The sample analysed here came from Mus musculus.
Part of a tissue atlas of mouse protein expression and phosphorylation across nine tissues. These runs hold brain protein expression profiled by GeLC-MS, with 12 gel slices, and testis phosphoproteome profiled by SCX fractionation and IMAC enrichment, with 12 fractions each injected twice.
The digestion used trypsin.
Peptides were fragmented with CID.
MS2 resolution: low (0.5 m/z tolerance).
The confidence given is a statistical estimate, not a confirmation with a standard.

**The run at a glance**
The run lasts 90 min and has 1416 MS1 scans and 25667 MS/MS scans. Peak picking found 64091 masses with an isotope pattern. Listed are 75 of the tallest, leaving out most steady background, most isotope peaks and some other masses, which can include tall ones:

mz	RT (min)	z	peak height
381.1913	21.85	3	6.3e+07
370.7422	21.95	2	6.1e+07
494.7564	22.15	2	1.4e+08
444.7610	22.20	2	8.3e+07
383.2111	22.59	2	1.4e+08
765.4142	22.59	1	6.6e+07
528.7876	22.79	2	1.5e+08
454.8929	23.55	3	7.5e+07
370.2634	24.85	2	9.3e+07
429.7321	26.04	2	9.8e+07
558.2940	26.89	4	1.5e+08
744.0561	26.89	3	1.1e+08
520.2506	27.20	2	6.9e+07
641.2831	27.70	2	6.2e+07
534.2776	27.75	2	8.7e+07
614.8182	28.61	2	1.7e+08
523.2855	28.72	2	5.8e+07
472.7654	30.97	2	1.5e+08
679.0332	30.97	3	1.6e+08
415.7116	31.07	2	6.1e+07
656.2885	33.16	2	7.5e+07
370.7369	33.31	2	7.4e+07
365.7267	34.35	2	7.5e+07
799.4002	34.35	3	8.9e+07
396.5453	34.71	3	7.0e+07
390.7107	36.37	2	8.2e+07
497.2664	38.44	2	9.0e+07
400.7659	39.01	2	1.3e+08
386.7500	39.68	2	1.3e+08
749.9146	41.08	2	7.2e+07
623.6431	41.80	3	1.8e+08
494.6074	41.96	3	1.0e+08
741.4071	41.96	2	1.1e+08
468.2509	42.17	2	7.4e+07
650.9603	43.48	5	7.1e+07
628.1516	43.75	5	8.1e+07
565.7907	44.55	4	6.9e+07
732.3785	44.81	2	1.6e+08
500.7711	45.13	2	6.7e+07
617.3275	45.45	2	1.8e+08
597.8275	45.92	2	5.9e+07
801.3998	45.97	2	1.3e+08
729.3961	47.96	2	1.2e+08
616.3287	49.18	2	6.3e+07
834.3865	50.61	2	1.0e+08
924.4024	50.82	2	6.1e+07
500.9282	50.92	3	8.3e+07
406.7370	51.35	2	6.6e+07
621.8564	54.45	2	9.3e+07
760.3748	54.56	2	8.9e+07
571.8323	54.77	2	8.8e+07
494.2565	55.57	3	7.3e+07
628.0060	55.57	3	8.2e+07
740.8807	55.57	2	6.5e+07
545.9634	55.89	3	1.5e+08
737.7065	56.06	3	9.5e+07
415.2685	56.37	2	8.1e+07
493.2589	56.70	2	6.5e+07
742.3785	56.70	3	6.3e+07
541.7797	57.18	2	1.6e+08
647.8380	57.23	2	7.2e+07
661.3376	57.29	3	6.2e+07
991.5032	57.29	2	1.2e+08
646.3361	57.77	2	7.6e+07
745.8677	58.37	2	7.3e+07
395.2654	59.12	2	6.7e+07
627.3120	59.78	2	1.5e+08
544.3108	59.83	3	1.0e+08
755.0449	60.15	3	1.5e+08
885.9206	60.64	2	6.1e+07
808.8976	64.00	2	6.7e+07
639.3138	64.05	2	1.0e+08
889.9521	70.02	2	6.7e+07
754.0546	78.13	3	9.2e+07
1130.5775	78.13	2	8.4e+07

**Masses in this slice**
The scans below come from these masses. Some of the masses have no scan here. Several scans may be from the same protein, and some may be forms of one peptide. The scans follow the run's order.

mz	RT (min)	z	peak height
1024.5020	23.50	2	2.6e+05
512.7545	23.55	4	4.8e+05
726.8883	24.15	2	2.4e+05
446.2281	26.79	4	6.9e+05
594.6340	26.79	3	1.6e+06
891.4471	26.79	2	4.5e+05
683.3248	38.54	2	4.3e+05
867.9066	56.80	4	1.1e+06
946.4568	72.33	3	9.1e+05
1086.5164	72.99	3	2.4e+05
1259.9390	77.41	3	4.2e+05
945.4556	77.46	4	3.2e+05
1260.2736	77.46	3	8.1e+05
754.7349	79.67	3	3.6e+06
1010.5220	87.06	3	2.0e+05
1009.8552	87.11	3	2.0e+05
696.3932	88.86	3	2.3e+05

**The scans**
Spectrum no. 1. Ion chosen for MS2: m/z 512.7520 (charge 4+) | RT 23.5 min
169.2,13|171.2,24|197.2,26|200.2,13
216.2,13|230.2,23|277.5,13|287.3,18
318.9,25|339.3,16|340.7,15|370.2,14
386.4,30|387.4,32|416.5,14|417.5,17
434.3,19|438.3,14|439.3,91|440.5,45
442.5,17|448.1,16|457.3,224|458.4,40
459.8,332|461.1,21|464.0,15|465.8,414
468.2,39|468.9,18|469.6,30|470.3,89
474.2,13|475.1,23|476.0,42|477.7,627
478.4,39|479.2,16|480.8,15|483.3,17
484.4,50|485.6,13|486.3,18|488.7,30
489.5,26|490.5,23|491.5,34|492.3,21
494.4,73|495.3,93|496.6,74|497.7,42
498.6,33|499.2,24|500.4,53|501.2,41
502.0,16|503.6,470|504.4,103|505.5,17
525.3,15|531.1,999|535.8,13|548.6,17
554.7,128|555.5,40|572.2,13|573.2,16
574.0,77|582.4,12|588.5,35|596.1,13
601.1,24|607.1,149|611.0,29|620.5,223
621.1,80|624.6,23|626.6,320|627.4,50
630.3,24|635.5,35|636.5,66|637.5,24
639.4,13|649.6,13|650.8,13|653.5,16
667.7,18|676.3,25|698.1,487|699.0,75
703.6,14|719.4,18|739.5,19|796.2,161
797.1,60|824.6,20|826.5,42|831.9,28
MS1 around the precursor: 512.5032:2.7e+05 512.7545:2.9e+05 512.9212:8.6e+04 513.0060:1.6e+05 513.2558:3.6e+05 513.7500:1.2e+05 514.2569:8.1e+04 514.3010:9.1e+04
What each peak is:
171.2,b2
439.3,b5-18
457.3,b5
458.4,b5 M+1
459.8,b10-18^2+
698.1,y12^2+
796.2,y14^2+
831.9,y15^2+
Leading candidate: AVNTAPVPGQ[+0.9840]TPHDESDRR, toss-up, 55%; alternatively AVNTAPVPGQTPHDESDRR isolated at M+1, long shot, 15%; alternatively AVNTAPVPGQTPHDESDR[+0.9840]R, long shot, 5%
Source protein: Synaptotagmin-7 (Syt7, Q9R0N7), if the peptide is right

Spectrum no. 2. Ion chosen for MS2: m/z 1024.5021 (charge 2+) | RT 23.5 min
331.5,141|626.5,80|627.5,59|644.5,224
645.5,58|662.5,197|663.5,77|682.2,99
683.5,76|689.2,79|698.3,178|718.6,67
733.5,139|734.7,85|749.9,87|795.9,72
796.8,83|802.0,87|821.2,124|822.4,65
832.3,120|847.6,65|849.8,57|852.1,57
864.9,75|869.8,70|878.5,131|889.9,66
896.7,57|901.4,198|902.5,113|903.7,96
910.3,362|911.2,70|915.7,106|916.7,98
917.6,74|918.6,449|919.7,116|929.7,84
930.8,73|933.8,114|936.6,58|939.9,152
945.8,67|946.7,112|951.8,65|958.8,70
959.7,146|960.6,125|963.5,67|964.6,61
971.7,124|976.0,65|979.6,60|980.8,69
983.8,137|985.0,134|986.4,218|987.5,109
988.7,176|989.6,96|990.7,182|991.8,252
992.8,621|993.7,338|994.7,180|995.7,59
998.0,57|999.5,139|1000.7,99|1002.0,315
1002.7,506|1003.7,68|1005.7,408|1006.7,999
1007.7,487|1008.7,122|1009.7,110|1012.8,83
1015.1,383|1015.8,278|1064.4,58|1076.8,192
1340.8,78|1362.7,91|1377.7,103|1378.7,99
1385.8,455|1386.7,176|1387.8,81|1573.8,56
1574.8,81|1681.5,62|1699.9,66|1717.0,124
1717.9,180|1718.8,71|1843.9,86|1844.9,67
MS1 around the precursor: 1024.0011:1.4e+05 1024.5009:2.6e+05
What each peak is:
331.5,y2
644.5,y5-18
662.5,y5
663.5,y5 M+1
733.5,b8-17
734.7,b8-17 M+1
796.8,y14^2+
802.0,b16^2+
832.3,y15^2+
918.6,b10-18
919.7,b10-18 M+1
936.6,b10
1015.1,parent-18^2+
1377.7,y12-18
1378.7,y12-18 M+1
1573.8,y14-18
1574.8,y14-17 or a16
1699.9,b17-18
1717.9,b17
1718.8,b17 M+1
Leading candidate: AVNTAPVPGQ[+0.9840]TPHDESDRR, toss-up, 40%; alternatively AVNTAPVPGQTPHDESDRR isolated at M+1, long shot, 15%
Source protein: Synaptotagmin-7 (Syt7, Q9R0N7), if the peptide is right

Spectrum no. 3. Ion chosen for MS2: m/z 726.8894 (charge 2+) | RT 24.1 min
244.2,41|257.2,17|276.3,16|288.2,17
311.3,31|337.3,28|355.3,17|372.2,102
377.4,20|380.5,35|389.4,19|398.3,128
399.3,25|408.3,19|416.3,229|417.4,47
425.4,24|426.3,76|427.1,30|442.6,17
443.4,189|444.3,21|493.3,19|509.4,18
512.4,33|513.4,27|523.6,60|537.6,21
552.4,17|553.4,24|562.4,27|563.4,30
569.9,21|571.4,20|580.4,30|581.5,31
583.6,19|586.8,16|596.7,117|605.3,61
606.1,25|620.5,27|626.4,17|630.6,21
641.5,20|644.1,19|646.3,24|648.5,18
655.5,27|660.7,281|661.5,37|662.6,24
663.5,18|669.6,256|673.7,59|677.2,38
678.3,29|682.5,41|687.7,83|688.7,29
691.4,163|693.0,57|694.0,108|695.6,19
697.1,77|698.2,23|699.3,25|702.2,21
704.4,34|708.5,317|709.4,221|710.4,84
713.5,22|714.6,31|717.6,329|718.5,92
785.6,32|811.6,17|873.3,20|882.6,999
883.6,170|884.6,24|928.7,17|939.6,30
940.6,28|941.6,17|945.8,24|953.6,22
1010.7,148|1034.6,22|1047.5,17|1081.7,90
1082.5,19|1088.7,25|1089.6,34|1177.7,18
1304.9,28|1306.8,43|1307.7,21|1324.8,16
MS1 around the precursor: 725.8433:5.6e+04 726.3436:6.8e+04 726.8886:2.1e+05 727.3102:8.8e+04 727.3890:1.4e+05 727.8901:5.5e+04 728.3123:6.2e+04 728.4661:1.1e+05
What each peak is:
244.2,b2
276.3,y2
355.3,b3-17
372.2,b3
425.4,b4-18
426.3,b4-17
443.4,b4
444.3,b4 M+1
553.4,b5-18
571.4,b5
596.7,y11-18^2+
660.7,y12-18^2+
669.6,y12^2+
717.6,parent-18^2+
785.6,y7
882.6,y8
883.6,y8 M+1
1010.7,y9
1081.7,y10
1082.5,y10 M+1
1306.8,b12
1307.7,b12 M+1
Leading candidate: DQQAKPPPTTLEK, near certain, 99%
Source protein: Zinc transporter ZIP12 (Slc39a12, Q5FWH7)

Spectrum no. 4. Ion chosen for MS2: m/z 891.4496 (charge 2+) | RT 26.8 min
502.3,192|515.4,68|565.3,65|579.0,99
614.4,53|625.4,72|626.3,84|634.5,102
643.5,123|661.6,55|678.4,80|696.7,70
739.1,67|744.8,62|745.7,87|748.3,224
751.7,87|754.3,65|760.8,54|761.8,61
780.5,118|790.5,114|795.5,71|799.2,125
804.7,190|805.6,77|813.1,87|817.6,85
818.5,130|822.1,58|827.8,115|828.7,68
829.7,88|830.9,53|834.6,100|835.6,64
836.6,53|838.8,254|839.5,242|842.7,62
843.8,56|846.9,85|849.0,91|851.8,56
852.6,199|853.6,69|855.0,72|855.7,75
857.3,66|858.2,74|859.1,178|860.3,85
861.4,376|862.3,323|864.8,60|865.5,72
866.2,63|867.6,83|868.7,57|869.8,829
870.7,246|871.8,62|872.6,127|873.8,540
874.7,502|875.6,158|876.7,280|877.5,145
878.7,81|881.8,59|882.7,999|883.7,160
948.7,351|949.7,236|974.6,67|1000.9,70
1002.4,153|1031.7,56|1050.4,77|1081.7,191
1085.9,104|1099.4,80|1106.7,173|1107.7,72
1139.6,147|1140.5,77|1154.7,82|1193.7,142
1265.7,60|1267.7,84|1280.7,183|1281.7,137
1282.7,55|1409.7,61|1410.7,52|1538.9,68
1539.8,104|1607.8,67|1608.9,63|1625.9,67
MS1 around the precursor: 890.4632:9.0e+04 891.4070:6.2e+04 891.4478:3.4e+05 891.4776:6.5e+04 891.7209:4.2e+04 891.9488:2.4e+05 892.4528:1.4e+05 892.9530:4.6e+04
What each peak is:
502.3,b4
515.4,y4
634.5,b12^2+
643.5,y5
780.5,y6
834.6,b8 or y7-17
882.7,parent-18^2+
948.7,y8
949.7,y8 M+1
974.6,a10
1002.4,b10
1031.7,y9-18
1106.7,y10
1107.7,y10 M+1
1139.6,b11
1140.5,b11 M+1
1193.7,y11
1267.7,b12
1280.7,y12
1281.7,y12 M+1
1409.7,y13
1410.7,y13 M+1
1538.9,y14
1607.8,b15
1608.9,b15 M+1
Leading candidate: SREESSGTPAHQLNLR, near certain, 99%
Source protein: Fermitin family homolog 2 (Fermt2, Q8CIB5)

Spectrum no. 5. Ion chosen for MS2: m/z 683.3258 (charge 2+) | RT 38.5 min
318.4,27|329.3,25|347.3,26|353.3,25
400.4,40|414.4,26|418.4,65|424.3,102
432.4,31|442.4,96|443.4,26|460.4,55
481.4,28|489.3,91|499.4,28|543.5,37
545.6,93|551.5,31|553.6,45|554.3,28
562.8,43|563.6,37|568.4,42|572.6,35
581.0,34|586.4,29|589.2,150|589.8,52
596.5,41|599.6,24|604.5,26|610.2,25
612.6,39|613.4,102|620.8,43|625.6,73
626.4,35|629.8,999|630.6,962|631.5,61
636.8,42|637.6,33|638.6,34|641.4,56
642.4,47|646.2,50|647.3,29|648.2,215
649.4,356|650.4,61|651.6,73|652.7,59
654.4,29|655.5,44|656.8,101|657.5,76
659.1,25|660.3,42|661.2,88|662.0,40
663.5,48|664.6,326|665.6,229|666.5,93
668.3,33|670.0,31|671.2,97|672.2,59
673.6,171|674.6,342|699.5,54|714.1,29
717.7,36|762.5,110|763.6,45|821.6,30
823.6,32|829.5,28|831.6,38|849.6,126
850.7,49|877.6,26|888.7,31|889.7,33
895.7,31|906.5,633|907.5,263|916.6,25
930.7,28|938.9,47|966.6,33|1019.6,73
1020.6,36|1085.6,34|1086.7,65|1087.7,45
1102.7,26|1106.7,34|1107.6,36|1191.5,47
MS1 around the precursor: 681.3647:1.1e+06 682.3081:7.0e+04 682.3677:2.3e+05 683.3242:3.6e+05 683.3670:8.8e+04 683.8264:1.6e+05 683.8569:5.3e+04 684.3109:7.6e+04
What each peak is:
329.3,b4-18
347.3,b4
418.4,y3
432.4,a5
442.4,b5-18
443.4,b5-18 M+1
460.4,b5
489.3,y4
499.4,b6-18
586.4,b7-18
604.5,b7
649.4,y5
650.4,y5 M+1
674.6,parent-18^2+
699.5,b8-18
762.5,y6
763.6,y6 M+1
849.6,y7
850.7,y7 M+1
877.6,b9
906.5,y8
907.5,y8 M+1
1019.6,y9
1020.6,y9 M+1
1102.7,b11-18
1106.7,y10
1191.5,b12
Leading candidate: TSASIGSLC[+57.0215]AD[+57.0215]AR, likely, 75%
Source protein: Myelin proteolipid protein (Plp1, P60202), if the peptide is right

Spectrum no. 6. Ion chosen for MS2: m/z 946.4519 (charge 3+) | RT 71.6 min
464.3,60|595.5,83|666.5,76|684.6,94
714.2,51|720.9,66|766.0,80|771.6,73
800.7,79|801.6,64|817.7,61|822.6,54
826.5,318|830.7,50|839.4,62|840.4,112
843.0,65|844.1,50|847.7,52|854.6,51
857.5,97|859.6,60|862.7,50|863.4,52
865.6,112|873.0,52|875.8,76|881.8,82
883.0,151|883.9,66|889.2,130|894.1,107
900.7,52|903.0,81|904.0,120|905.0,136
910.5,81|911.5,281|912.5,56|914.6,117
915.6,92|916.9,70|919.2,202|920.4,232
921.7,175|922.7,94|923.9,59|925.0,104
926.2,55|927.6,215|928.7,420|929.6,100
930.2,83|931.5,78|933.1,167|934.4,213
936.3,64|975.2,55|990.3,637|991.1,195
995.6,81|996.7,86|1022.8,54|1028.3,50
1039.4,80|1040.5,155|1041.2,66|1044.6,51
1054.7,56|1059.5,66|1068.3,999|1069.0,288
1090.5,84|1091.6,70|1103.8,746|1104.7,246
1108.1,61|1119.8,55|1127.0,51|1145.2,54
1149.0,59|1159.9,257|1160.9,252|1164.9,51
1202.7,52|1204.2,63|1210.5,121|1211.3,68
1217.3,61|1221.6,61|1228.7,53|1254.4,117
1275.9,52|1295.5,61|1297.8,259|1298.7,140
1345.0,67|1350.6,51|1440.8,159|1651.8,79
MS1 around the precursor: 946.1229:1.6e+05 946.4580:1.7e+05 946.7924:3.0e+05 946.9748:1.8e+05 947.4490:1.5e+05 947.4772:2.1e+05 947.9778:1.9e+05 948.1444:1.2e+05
What each peak is:
839.4,y14^2+
840.4,b9-18
865.6,y24^3+
889.2,y15^2+
927.6,b10-18
990.3,y17^2+
1039.4,y18^2+
1068.3,y19^2+
1103.8,y20^2+
1159.9,y21^2+
1210.5,y22^2+
1254.4,y23^2+
1297.8,y24^2+
Leading candidate: ELSSTLAGVSDVSFDSDHQFPLDELK isolated at M+1, likely, 70%
Source protein: CREB-regulated transcription coactivator 1 (Crtc1, Q68ED7), if the peptide is right

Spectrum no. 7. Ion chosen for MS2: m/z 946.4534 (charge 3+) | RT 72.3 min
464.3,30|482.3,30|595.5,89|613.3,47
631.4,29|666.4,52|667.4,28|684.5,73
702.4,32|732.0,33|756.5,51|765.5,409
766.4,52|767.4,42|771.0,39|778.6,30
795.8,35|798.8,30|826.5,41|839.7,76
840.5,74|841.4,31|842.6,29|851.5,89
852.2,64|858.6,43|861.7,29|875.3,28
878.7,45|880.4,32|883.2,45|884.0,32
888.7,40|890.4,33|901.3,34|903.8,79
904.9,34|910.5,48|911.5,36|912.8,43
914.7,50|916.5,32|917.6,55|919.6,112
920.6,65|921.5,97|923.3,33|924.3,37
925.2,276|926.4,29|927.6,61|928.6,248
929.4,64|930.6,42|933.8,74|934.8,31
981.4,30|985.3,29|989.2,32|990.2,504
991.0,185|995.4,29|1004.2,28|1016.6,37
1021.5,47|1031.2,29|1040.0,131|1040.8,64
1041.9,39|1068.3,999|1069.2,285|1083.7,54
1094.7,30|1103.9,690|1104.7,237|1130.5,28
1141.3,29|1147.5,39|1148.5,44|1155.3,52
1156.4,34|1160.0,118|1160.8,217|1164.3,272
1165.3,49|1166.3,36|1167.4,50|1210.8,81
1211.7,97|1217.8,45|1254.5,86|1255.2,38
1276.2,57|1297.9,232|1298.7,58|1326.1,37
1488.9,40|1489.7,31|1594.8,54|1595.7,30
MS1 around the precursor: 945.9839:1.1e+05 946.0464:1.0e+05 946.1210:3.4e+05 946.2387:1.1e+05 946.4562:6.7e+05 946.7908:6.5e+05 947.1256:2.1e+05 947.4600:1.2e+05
What each peak is:
702.4,b7
858.6,b9
990.2,y17^2+
1068.3,y19^2+
1103.9,y20^2+
1160.0,y21^2+
1210.8,y22^2+
1254.5,y23^2+
1297.9,y24^2+
Leading candidate: ELSSTLAGVSDVSFDSDHQFPLDELK isolated at M+1, long shot, 35%; alternatively ELSSTLAGVSDVSFDSDHQ[+0.9840]FPLDELK, long shot, 15%
Source protein: CREB-regulated transcription coactivator 1 (Crtc1, Q68ED7), if the peptide is right

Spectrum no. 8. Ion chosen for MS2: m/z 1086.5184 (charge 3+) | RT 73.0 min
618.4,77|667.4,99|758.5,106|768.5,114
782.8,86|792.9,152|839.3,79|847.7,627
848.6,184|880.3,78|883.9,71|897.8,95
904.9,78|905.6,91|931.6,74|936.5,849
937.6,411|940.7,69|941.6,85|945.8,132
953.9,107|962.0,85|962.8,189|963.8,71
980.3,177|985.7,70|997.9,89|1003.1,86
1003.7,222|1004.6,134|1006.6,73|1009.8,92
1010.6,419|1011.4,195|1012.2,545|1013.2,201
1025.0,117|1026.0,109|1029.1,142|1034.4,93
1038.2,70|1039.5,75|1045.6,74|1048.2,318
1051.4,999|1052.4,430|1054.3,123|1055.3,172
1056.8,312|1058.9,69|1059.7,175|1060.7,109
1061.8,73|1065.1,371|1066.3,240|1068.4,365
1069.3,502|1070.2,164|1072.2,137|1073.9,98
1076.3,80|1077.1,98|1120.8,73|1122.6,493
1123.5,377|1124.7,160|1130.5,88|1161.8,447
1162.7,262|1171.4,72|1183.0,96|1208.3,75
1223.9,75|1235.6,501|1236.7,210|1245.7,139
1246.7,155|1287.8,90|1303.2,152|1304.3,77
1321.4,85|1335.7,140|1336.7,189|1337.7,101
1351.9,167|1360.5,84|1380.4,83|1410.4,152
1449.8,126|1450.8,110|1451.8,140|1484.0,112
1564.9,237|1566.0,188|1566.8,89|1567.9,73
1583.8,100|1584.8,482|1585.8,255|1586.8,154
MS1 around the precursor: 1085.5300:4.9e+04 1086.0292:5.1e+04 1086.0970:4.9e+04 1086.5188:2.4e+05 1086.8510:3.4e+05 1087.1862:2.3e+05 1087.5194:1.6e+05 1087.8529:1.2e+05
What each peak is:
618.4,y11^2+
667.4,y5
768.5,b7 or y6
782.8,b14^2+
839.3,y7
847.7,y15^2+
904.9,y16^2+
936.5,y8
937.6,y8 M+1
940.7,y25^3+
962.0,y17^2+
962.8,b17^2+
1010.6,y27^3+
1012.2,b18^2+
1034.4,y9-17
1051.4,y9
1052.4,y9 M+1
1059.7,b19-18^2+
1068.4,b19^2+
1122.6,y10
1123.5,y10 M+1
1161.8,b21^2+
1208.3,y21-18^2+
1235.6,y11
1236.7,y11 M+1
1245.7,y22^2+ or b23^2+
1303.2,y23^2+
1335.7,b12
1410.4,y25^2+
1449.8,b13
1450.8,b13 M+1
1564.9,b14
1566.0,b14 M+1
Leading candidate: IDPLTLDGLHM[+15.9949]LNDPDM[+15.9949]VLADPATEDTFR, near certain, 99%
Source protein: CREB-regulated transcription coactivator 1 (Crtc1, Q68ED7)

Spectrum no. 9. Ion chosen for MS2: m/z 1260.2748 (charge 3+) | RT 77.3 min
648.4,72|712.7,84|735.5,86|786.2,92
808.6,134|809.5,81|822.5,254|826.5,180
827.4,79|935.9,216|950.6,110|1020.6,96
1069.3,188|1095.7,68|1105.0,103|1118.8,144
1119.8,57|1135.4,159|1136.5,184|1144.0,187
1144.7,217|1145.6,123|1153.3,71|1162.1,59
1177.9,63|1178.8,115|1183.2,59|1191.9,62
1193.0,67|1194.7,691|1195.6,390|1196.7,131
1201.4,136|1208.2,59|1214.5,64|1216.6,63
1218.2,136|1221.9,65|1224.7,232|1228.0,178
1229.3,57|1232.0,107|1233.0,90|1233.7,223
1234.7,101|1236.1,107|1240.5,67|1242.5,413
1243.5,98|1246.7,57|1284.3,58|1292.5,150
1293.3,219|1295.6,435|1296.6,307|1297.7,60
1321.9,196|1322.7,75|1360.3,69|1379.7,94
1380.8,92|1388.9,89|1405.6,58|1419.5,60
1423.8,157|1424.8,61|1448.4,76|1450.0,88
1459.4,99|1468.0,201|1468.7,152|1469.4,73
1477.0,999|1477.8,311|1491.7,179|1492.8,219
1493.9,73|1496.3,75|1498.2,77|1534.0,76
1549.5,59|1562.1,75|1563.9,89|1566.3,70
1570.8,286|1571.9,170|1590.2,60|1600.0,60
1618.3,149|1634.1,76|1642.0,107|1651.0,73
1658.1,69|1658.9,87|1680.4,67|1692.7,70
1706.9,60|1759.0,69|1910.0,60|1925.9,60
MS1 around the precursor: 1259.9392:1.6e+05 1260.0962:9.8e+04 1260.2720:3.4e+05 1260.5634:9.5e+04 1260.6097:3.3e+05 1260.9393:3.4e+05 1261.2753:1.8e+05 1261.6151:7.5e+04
What each peak is:
648.4,y6
712.7,y13^2+
735.5,y7
822.5,y8
826.5,b8
827.4,b8 M+1
950.6,y9
1020.6,b10-17
1105.0,b22^2+
1136.5,b11
1144.0,y22^2+
1178.8,b23^2+
1194.7,y11
1195.6,y11 M+1
1233.7,b24-18^2+ or b12-18
1242.5,b24^2+
1284.3,b25-18^2+
1293.3,b25^2+
1295.6,y12
1296.6,y12 M+1
1379.7,b13
1380.8,b13 M+1
1405.6,y13-18
1423.8,y13
1424.8,y13 M+1
1477.0,y28^2+
1492.8,b14
1493.9,b14 M+1
1534.0,y29^2+
1566.3,b30^2+
1570.8,y14
1571.9,y14 M+1
1642.0,y15
1910.0,b19
Leading candidate: GQYYGGSLPNVN[+0.9840]QIGSSSVDLAFQTPFQSSGLDTSR, toss-up, 45%; alternatively GQYYGGSLPNVNQ[+0.9840]IGSSSVDLAFQTPFQSSGLDTSR, long shot, 25%; alternatively GQYYGGSLPN[+0.9840]VNQIGSSSVDLAFQTPFQSSGLDTSR, long shot, 5%
Source protein: CREB-regulated transcription coactivator 1 (Crtc1, Q68ED7), if the peptide is right

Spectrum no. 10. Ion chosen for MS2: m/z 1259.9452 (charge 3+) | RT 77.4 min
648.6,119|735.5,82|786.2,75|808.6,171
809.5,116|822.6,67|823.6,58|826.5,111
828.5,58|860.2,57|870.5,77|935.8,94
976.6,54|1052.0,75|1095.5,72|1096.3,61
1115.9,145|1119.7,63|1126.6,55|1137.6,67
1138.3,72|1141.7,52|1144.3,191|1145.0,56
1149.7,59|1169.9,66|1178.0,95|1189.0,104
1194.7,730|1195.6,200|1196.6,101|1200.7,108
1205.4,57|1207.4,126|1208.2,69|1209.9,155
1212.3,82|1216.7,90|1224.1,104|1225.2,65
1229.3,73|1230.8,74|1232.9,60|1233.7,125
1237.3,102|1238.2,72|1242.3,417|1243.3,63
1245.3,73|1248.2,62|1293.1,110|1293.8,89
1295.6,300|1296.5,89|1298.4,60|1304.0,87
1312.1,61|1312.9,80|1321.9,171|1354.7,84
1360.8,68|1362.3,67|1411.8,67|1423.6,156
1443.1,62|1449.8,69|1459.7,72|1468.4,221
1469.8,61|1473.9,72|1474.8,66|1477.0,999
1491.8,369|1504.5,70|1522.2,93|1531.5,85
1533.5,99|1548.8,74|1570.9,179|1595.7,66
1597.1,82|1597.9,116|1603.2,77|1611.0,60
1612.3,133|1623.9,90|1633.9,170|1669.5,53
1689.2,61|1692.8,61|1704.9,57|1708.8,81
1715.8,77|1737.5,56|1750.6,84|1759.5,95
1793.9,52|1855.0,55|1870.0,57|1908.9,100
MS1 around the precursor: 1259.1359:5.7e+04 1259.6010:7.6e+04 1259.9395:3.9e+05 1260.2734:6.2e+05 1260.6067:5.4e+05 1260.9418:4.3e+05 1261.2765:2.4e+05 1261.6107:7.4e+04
What each peak is:
648.6,y6 or y12^2+
735.5,y7
822.6,y8
826.5,b8
935.8,y17^2+
1115.9,y21^2+
1119.7,b11-17
1144.3,y22^2+
1178.0,b23^2+
1194.7,y11
1195.6,y11 M+1
1200.7,y23^2+
1242.3,b24^2+
1293.1,b25^2+
1295.6,y12
1296.5,y12 M+1
1321.9,y25^2+
1423.6,y13
1477.0,y28^2+
1491.8,b14
1522.2,b29^2+
1533.5,y29^2+
1548.8,b15
1570.9,y14
1623.9,y15-18
1633.9,y32^2+
1704.9,b17-18
1870.0,y17
1908.9,b19
Leading candidate: GQYYGGSLPNVNQIGSSSVDLAFQTPFQSSGLDTSR, very likely, 90%
Source protein: CREB-regulated transcription coactivator 1 (Crtc1, Q68ED7)

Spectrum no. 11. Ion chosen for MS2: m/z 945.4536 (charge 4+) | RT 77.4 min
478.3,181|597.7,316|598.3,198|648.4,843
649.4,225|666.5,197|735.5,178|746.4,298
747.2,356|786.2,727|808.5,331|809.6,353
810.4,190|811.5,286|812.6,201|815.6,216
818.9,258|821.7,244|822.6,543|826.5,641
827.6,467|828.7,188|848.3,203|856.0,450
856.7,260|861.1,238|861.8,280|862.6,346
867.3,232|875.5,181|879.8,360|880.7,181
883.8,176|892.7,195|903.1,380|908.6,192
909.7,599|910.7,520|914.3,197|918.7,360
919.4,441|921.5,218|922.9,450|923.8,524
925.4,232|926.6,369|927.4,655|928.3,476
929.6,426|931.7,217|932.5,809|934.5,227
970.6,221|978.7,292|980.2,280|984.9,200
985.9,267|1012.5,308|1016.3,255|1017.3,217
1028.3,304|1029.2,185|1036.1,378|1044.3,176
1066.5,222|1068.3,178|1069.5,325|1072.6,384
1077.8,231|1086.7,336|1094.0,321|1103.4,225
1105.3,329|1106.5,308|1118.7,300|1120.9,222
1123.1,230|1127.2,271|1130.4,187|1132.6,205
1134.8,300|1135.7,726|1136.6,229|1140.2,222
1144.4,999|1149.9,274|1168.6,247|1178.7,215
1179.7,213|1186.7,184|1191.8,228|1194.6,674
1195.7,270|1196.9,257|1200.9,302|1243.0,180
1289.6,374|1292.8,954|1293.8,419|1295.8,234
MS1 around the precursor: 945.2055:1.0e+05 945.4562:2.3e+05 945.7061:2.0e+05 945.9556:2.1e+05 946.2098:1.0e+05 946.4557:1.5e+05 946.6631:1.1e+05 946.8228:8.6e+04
What each peak is:
478.3,y4
648.4,y6
649.4,y6 M+1
735.5,y7
808.5,b8-18
822.6,y8
826.5,b8
1105.3,b22^2+
1118.7,b11-18
1144.4,y22^2+
1178.7,b23^2+
1194.6,y11
1195.7,y11 M+1
1200.9,y23^2+
1243.0,b24^2+
1295.8,y12
Leading candidate: GQYYGGSLPNVN[+0.9840]QIGSSSVDLAFQTPFQSSGLDTSR, long shot, 30%; alternatively GQYYGGSLPNVNQIGSSSVDLAFQTPFQSSGLDTSR isolated at M+1, long shot, 20%; alternatively GQYYGGSLPN[+0.9840]VNQIGSSSVDLAFQTPFQSSGLDTSR, long shot, 15%; alternatively GQYYGGSLPNVNQ[+0.9840]IGSSSVDLAFQTPFQSSGLDTSR, long shot, 5%
Source protein: CREB-regulated transcription coactivator 1 (Crtc1, Q68ED7), if the peptide is right

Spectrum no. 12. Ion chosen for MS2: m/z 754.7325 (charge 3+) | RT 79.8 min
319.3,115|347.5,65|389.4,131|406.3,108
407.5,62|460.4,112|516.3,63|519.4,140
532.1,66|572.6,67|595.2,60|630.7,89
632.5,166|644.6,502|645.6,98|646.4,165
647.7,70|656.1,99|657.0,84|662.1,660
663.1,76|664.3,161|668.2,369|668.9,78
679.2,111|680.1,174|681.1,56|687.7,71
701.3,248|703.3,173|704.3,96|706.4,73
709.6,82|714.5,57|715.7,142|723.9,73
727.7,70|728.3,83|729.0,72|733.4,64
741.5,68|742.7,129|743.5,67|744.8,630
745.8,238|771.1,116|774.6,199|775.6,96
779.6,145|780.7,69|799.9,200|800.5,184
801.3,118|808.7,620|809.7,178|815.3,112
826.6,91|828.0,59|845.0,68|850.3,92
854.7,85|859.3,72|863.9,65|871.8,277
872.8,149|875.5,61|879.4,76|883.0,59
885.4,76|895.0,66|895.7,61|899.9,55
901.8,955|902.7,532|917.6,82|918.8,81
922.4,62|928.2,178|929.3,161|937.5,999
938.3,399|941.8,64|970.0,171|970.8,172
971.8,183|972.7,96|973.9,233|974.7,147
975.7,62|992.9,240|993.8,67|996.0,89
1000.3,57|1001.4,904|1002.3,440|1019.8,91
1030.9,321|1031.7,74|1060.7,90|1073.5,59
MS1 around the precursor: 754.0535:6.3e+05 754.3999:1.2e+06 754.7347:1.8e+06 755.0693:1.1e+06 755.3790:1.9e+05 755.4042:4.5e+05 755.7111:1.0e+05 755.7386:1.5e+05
What each peak is:
389.4,b3
460.4,b4
644.6,y11^2+
646.4,b5
668.2,y17^3+
703.3,b12^2+
744.8,y13^2+
808.7,y14^2+
901.8,y15^2+
937.5,y16^2+
1001.4,y17^2+
Leading candidate: FIQAWQ[+0.9840]SLPEFGITHFIAR, likely, 80%
Source protein: Fermitin family homolog 2 (Fermt2, Q8CIB5), if the peptide is right

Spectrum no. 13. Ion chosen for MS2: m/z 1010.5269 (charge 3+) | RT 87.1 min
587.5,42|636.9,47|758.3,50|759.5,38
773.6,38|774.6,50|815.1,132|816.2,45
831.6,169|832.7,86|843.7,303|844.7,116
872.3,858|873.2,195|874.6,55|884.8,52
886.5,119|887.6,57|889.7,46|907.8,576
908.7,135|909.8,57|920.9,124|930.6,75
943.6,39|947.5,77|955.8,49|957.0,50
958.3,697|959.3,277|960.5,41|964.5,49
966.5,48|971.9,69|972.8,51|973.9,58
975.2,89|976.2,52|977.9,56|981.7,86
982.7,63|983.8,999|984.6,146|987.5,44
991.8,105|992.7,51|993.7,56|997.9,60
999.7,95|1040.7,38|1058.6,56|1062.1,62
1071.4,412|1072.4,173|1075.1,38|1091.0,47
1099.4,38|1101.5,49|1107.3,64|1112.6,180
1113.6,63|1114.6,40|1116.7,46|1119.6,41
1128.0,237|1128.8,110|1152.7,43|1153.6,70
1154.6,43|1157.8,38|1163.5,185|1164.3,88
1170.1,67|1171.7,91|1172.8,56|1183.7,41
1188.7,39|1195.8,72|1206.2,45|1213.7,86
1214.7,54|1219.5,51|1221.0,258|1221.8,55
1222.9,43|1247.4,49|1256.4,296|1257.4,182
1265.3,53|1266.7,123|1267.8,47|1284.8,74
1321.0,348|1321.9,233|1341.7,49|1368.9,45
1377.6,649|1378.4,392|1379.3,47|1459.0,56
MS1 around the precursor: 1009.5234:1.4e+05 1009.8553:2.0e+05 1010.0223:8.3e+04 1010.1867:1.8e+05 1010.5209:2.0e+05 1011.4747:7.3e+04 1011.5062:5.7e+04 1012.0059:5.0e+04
What each peak is:
843.7,y14^2+
872.3,y15^2+
886.5,b8
887.6,b8 M+1
907.8,y16^2+
958.3,y17^2+
999.7,b9
1071.4,y19^2+
1112.6,b10
1113.6,b10 M+1
1128.0,y20^2+
1157.8,y9
1163.5,y21^2+
1213.7,b11
1214.7,b11 M+1
1221.0,y22^2+
1266.7,b12-18
1267.8,b12-18 M+1
1321.0,y24^2+
1341.7,b13
1377.6,y25^2+
Leading candidate: LC[+57.0215]LEADALLLTAGGN[+0.9840]LEDELREEVVQR isolated at M+2, likely, 75%; alternatively LC[+57.0215]LEADALLLTAGGNLEDELREEVVQ[+0.9840]R isolated at M+2, long shot, 5%; alternatively LC[+57.0215]LEADALLLTAGGNLEDELREEVVQR isolated at M+3, long shot, 5%
Source protein: Zinc transporter ZIP12 (Slc39a12, Q5FWH7)

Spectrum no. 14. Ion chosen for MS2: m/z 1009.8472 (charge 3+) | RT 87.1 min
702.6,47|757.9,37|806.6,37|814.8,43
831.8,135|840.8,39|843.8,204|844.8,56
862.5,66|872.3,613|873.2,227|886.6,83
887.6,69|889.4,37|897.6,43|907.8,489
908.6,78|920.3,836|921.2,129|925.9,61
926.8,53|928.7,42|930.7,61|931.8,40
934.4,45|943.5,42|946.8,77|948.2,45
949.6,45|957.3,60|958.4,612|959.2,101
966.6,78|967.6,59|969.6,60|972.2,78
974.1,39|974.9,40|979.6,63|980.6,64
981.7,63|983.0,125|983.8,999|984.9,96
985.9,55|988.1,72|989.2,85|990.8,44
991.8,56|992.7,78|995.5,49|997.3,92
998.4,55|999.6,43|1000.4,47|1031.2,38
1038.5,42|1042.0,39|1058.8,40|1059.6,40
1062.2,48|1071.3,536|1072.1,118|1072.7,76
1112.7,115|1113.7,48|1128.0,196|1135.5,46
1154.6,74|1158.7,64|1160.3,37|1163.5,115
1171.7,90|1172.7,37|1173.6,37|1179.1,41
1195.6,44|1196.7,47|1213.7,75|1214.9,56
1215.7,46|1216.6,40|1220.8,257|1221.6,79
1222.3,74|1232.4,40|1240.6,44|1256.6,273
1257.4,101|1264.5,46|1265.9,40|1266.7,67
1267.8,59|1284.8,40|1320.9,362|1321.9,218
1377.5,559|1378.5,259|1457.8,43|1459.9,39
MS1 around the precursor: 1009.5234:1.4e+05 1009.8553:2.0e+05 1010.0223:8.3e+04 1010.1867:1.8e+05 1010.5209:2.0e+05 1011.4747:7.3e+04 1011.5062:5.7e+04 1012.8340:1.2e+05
What each peak is:
843.8,y14^2+
872.3,y15^2+
886.6,b8
907.8,y16^2+
958.4,y17^2+
1071.3,y19^2+
1112.7,b10
1113.7,b10 M+1
1128.0,y20^2+
1163.5,y21^2+
1213.7,b11
1214.9,b11 M+1
1256.6,y23^2+
1284.8,b12
1320.9,y24^2+
1377.5,y25^2+
Leading candidate: LC[+57.0215]LEADALLLTAGGN[+0.9840]LEDELREEVVQR, likely, 75%; alternatively LC[+57.0215]LEADALLLTAGGNLEDELREEVVQ[+0.9840]R, long shot, 10%
Source protein: Zinc transporter ZIP12 (Slc39a12, Q5FWH7)

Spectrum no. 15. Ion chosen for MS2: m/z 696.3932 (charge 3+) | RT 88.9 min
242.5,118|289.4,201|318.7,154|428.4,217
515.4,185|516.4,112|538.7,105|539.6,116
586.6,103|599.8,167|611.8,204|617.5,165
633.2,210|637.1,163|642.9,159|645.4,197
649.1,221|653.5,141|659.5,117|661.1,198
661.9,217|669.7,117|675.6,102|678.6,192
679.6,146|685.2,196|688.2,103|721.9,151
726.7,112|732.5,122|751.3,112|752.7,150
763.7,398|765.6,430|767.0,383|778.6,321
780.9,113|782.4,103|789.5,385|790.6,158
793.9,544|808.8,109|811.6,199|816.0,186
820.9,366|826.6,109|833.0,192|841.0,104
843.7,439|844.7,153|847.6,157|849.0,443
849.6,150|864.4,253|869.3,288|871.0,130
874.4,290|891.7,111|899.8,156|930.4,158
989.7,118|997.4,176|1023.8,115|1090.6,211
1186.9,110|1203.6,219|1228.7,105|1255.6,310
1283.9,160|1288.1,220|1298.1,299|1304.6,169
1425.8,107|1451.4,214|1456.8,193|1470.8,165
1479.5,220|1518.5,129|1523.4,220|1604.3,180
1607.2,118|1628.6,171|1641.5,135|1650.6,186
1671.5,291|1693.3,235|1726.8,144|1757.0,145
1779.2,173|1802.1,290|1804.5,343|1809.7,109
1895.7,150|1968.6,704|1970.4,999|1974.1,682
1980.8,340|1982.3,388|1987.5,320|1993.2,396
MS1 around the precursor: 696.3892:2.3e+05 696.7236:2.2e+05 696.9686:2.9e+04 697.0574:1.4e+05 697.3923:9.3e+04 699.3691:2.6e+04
What each peak is: no ion series assigned
Leading candidate: no reliable match

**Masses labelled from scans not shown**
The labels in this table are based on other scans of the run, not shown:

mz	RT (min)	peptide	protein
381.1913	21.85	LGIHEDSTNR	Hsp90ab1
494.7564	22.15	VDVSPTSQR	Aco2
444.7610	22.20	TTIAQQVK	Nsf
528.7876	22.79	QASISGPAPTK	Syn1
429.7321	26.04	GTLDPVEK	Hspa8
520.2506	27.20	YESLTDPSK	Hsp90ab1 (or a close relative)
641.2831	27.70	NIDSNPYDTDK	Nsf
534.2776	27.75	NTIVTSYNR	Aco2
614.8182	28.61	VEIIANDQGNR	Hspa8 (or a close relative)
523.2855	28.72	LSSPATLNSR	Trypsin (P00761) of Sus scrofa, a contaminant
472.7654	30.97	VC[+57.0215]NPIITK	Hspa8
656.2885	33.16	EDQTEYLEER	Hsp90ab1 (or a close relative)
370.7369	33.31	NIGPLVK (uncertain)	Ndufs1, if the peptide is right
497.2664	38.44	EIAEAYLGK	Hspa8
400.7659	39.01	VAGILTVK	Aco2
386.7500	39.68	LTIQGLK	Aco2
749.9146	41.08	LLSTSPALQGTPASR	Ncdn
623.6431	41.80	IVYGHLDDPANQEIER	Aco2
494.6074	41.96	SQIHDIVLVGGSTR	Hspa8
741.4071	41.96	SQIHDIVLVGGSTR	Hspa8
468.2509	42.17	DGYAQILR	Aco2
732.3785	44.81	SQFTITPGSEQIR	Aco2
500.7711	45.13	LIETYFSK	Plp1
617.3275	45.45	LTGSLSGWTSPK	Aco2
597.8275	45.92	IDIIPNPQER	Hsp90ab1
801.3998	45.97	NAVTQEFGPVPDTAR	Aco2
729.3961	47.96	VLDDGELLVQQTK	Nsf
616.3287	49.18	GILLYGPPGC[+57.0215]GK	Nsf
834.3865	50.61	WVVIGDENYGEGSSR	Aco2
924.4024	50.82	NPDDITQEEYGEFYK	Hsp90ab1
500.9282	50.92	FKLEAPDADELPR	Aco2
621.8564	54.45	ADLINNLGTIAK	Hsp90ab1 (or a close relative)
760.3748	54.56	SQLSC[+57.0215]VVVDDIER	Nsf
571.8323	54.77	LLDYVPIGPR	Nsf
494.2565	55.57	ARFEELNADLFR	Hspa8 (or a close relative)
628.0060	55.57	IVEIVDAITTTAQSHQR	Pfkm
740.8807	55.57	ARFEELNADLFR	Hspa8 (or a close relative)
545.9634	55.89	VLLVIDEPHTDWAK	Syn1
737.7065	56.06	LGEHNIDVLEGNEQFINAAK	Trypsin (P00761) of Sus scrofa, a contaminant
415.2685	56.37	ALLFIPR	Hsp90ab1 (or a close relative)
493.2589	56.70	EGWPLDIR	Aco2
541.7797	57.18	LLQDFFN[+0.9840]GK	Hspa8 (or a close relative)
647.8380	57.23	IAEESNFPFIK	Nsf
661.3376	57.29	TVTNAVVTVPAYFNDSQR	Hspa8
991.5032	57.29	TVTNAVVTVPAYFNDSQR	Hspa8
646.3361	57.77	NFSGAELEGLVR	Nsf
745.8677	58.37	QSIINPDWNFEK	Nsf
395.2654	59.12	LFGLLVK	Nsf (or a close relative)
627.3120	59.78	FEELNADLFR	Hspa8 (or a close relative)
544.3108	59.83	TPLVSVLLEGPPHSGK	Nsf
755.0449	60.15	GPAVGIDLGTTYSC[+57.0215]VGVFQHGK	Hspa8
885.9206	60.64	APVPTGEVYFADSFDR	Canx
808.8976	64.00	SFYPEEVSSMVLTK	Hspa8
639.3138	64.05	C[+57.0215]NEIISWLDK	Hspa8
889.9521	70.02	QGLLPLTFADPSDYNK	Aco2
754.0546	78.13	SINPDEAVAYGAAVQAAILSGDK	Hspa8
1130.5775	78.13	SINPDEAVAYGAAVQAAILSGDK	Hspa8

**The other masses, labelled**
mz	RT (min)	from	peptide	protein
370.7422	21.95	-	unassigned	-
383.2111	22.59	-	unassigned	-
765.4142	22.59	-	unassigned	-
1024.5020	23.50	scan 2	AVNTAPVPGQ[+0.9840]TPHDESDRR (only a guess)	Syt7, if the peptide is right
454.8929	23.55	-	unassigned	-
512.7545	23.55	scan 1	AVNTAPVPGQ[+0.9840]TPHDESDRR (uncertain)	Syt7, if the peptide is right
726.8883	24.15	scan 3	DQQAKPPPTTLEK	Slc39a12
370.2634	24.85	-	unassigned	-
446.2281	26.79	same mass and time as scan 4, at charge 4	SREESSGTPAHQLNLR	Fermt2
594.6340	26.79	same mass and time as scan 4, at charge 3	SREESSGTPAHQLNLR	Fermt2
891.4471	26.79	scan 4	SREESSGTPAHQLNLR	Fermt2
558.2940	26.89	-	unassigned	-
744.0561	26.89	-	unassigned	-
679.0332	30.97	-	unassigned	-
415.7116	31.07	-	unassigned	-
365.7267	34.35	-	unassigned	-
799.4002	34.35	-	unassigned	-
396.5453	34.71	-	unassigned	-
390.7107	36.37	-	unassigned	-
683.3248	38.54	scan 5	TSASIGSLC[+57.0215]AD[+57.0215]AR (uncertain)	Plp1, if the peptide is right
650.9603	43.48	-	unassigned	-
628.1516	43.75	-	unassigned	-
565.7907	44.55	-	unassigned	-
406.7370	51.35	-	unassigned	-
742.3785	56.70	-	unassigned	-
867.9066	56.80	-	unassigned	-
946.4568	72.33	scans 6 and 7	ELSSTLAGVSDVSFDSDHQFPLDELK isolated at M+1 (uncertain)	Crtc1, if the peptide is right
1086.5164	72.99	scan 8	IDPLTLDGLHM[+15.9949]LNDPDM[+15.9949]VLADPATEDTFR	Crtc1
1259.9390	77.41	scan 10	GQYYGGSLPNVNQIGSSSVDLAFQTPFQSSGLDTSR	Crtc1
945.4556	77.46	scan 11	GQYYGGSLPNVN[+0.9840]QIGSSSVDLAFQTPFQSSGLDTSR (only a guess)	Crtc1, if the peptide is right
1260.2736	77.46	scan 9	GQYYGGSLPNVN[+0.9840]QIGSSSVDLAFQTPFQSSGLDTSR (only a guess)	Crtc1, if the peptide is right
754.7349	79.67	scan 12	FIQAWQ[+0.9840]SLPEFGITHFIAR (uncertain)	Fermt2, if the peptide is right
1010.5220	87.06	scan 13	LC[+57.0215]LEADALLLTAGGN[+0.9840]LEDELREEVVQR isolated at M+2 (uncertain)	Slc39a12
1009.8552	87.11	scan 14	LC[+57.0215]LEADALLLTAGGN[+0.9840]LEDELREEVVQR (site uncertain)	Slc39a12
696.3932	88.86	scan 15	unassigned	-

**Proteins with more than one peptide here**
- Scans 3, 13 and 14: 2 peptides of Zinc transporter ZIP12 (Slc39a12, Q5FWH7). These scans cover residues 86-112 and 354-366 of its 689 residues.
- Scans 8 and 10: 2 peptides of CREB-regulated transcription coactivator 1 (Crtc1, Q68ED7). These scans cover residues 58-93 and 598-626 of its 630 residues. Scans 6, 7, 9 and 11 may belong here too.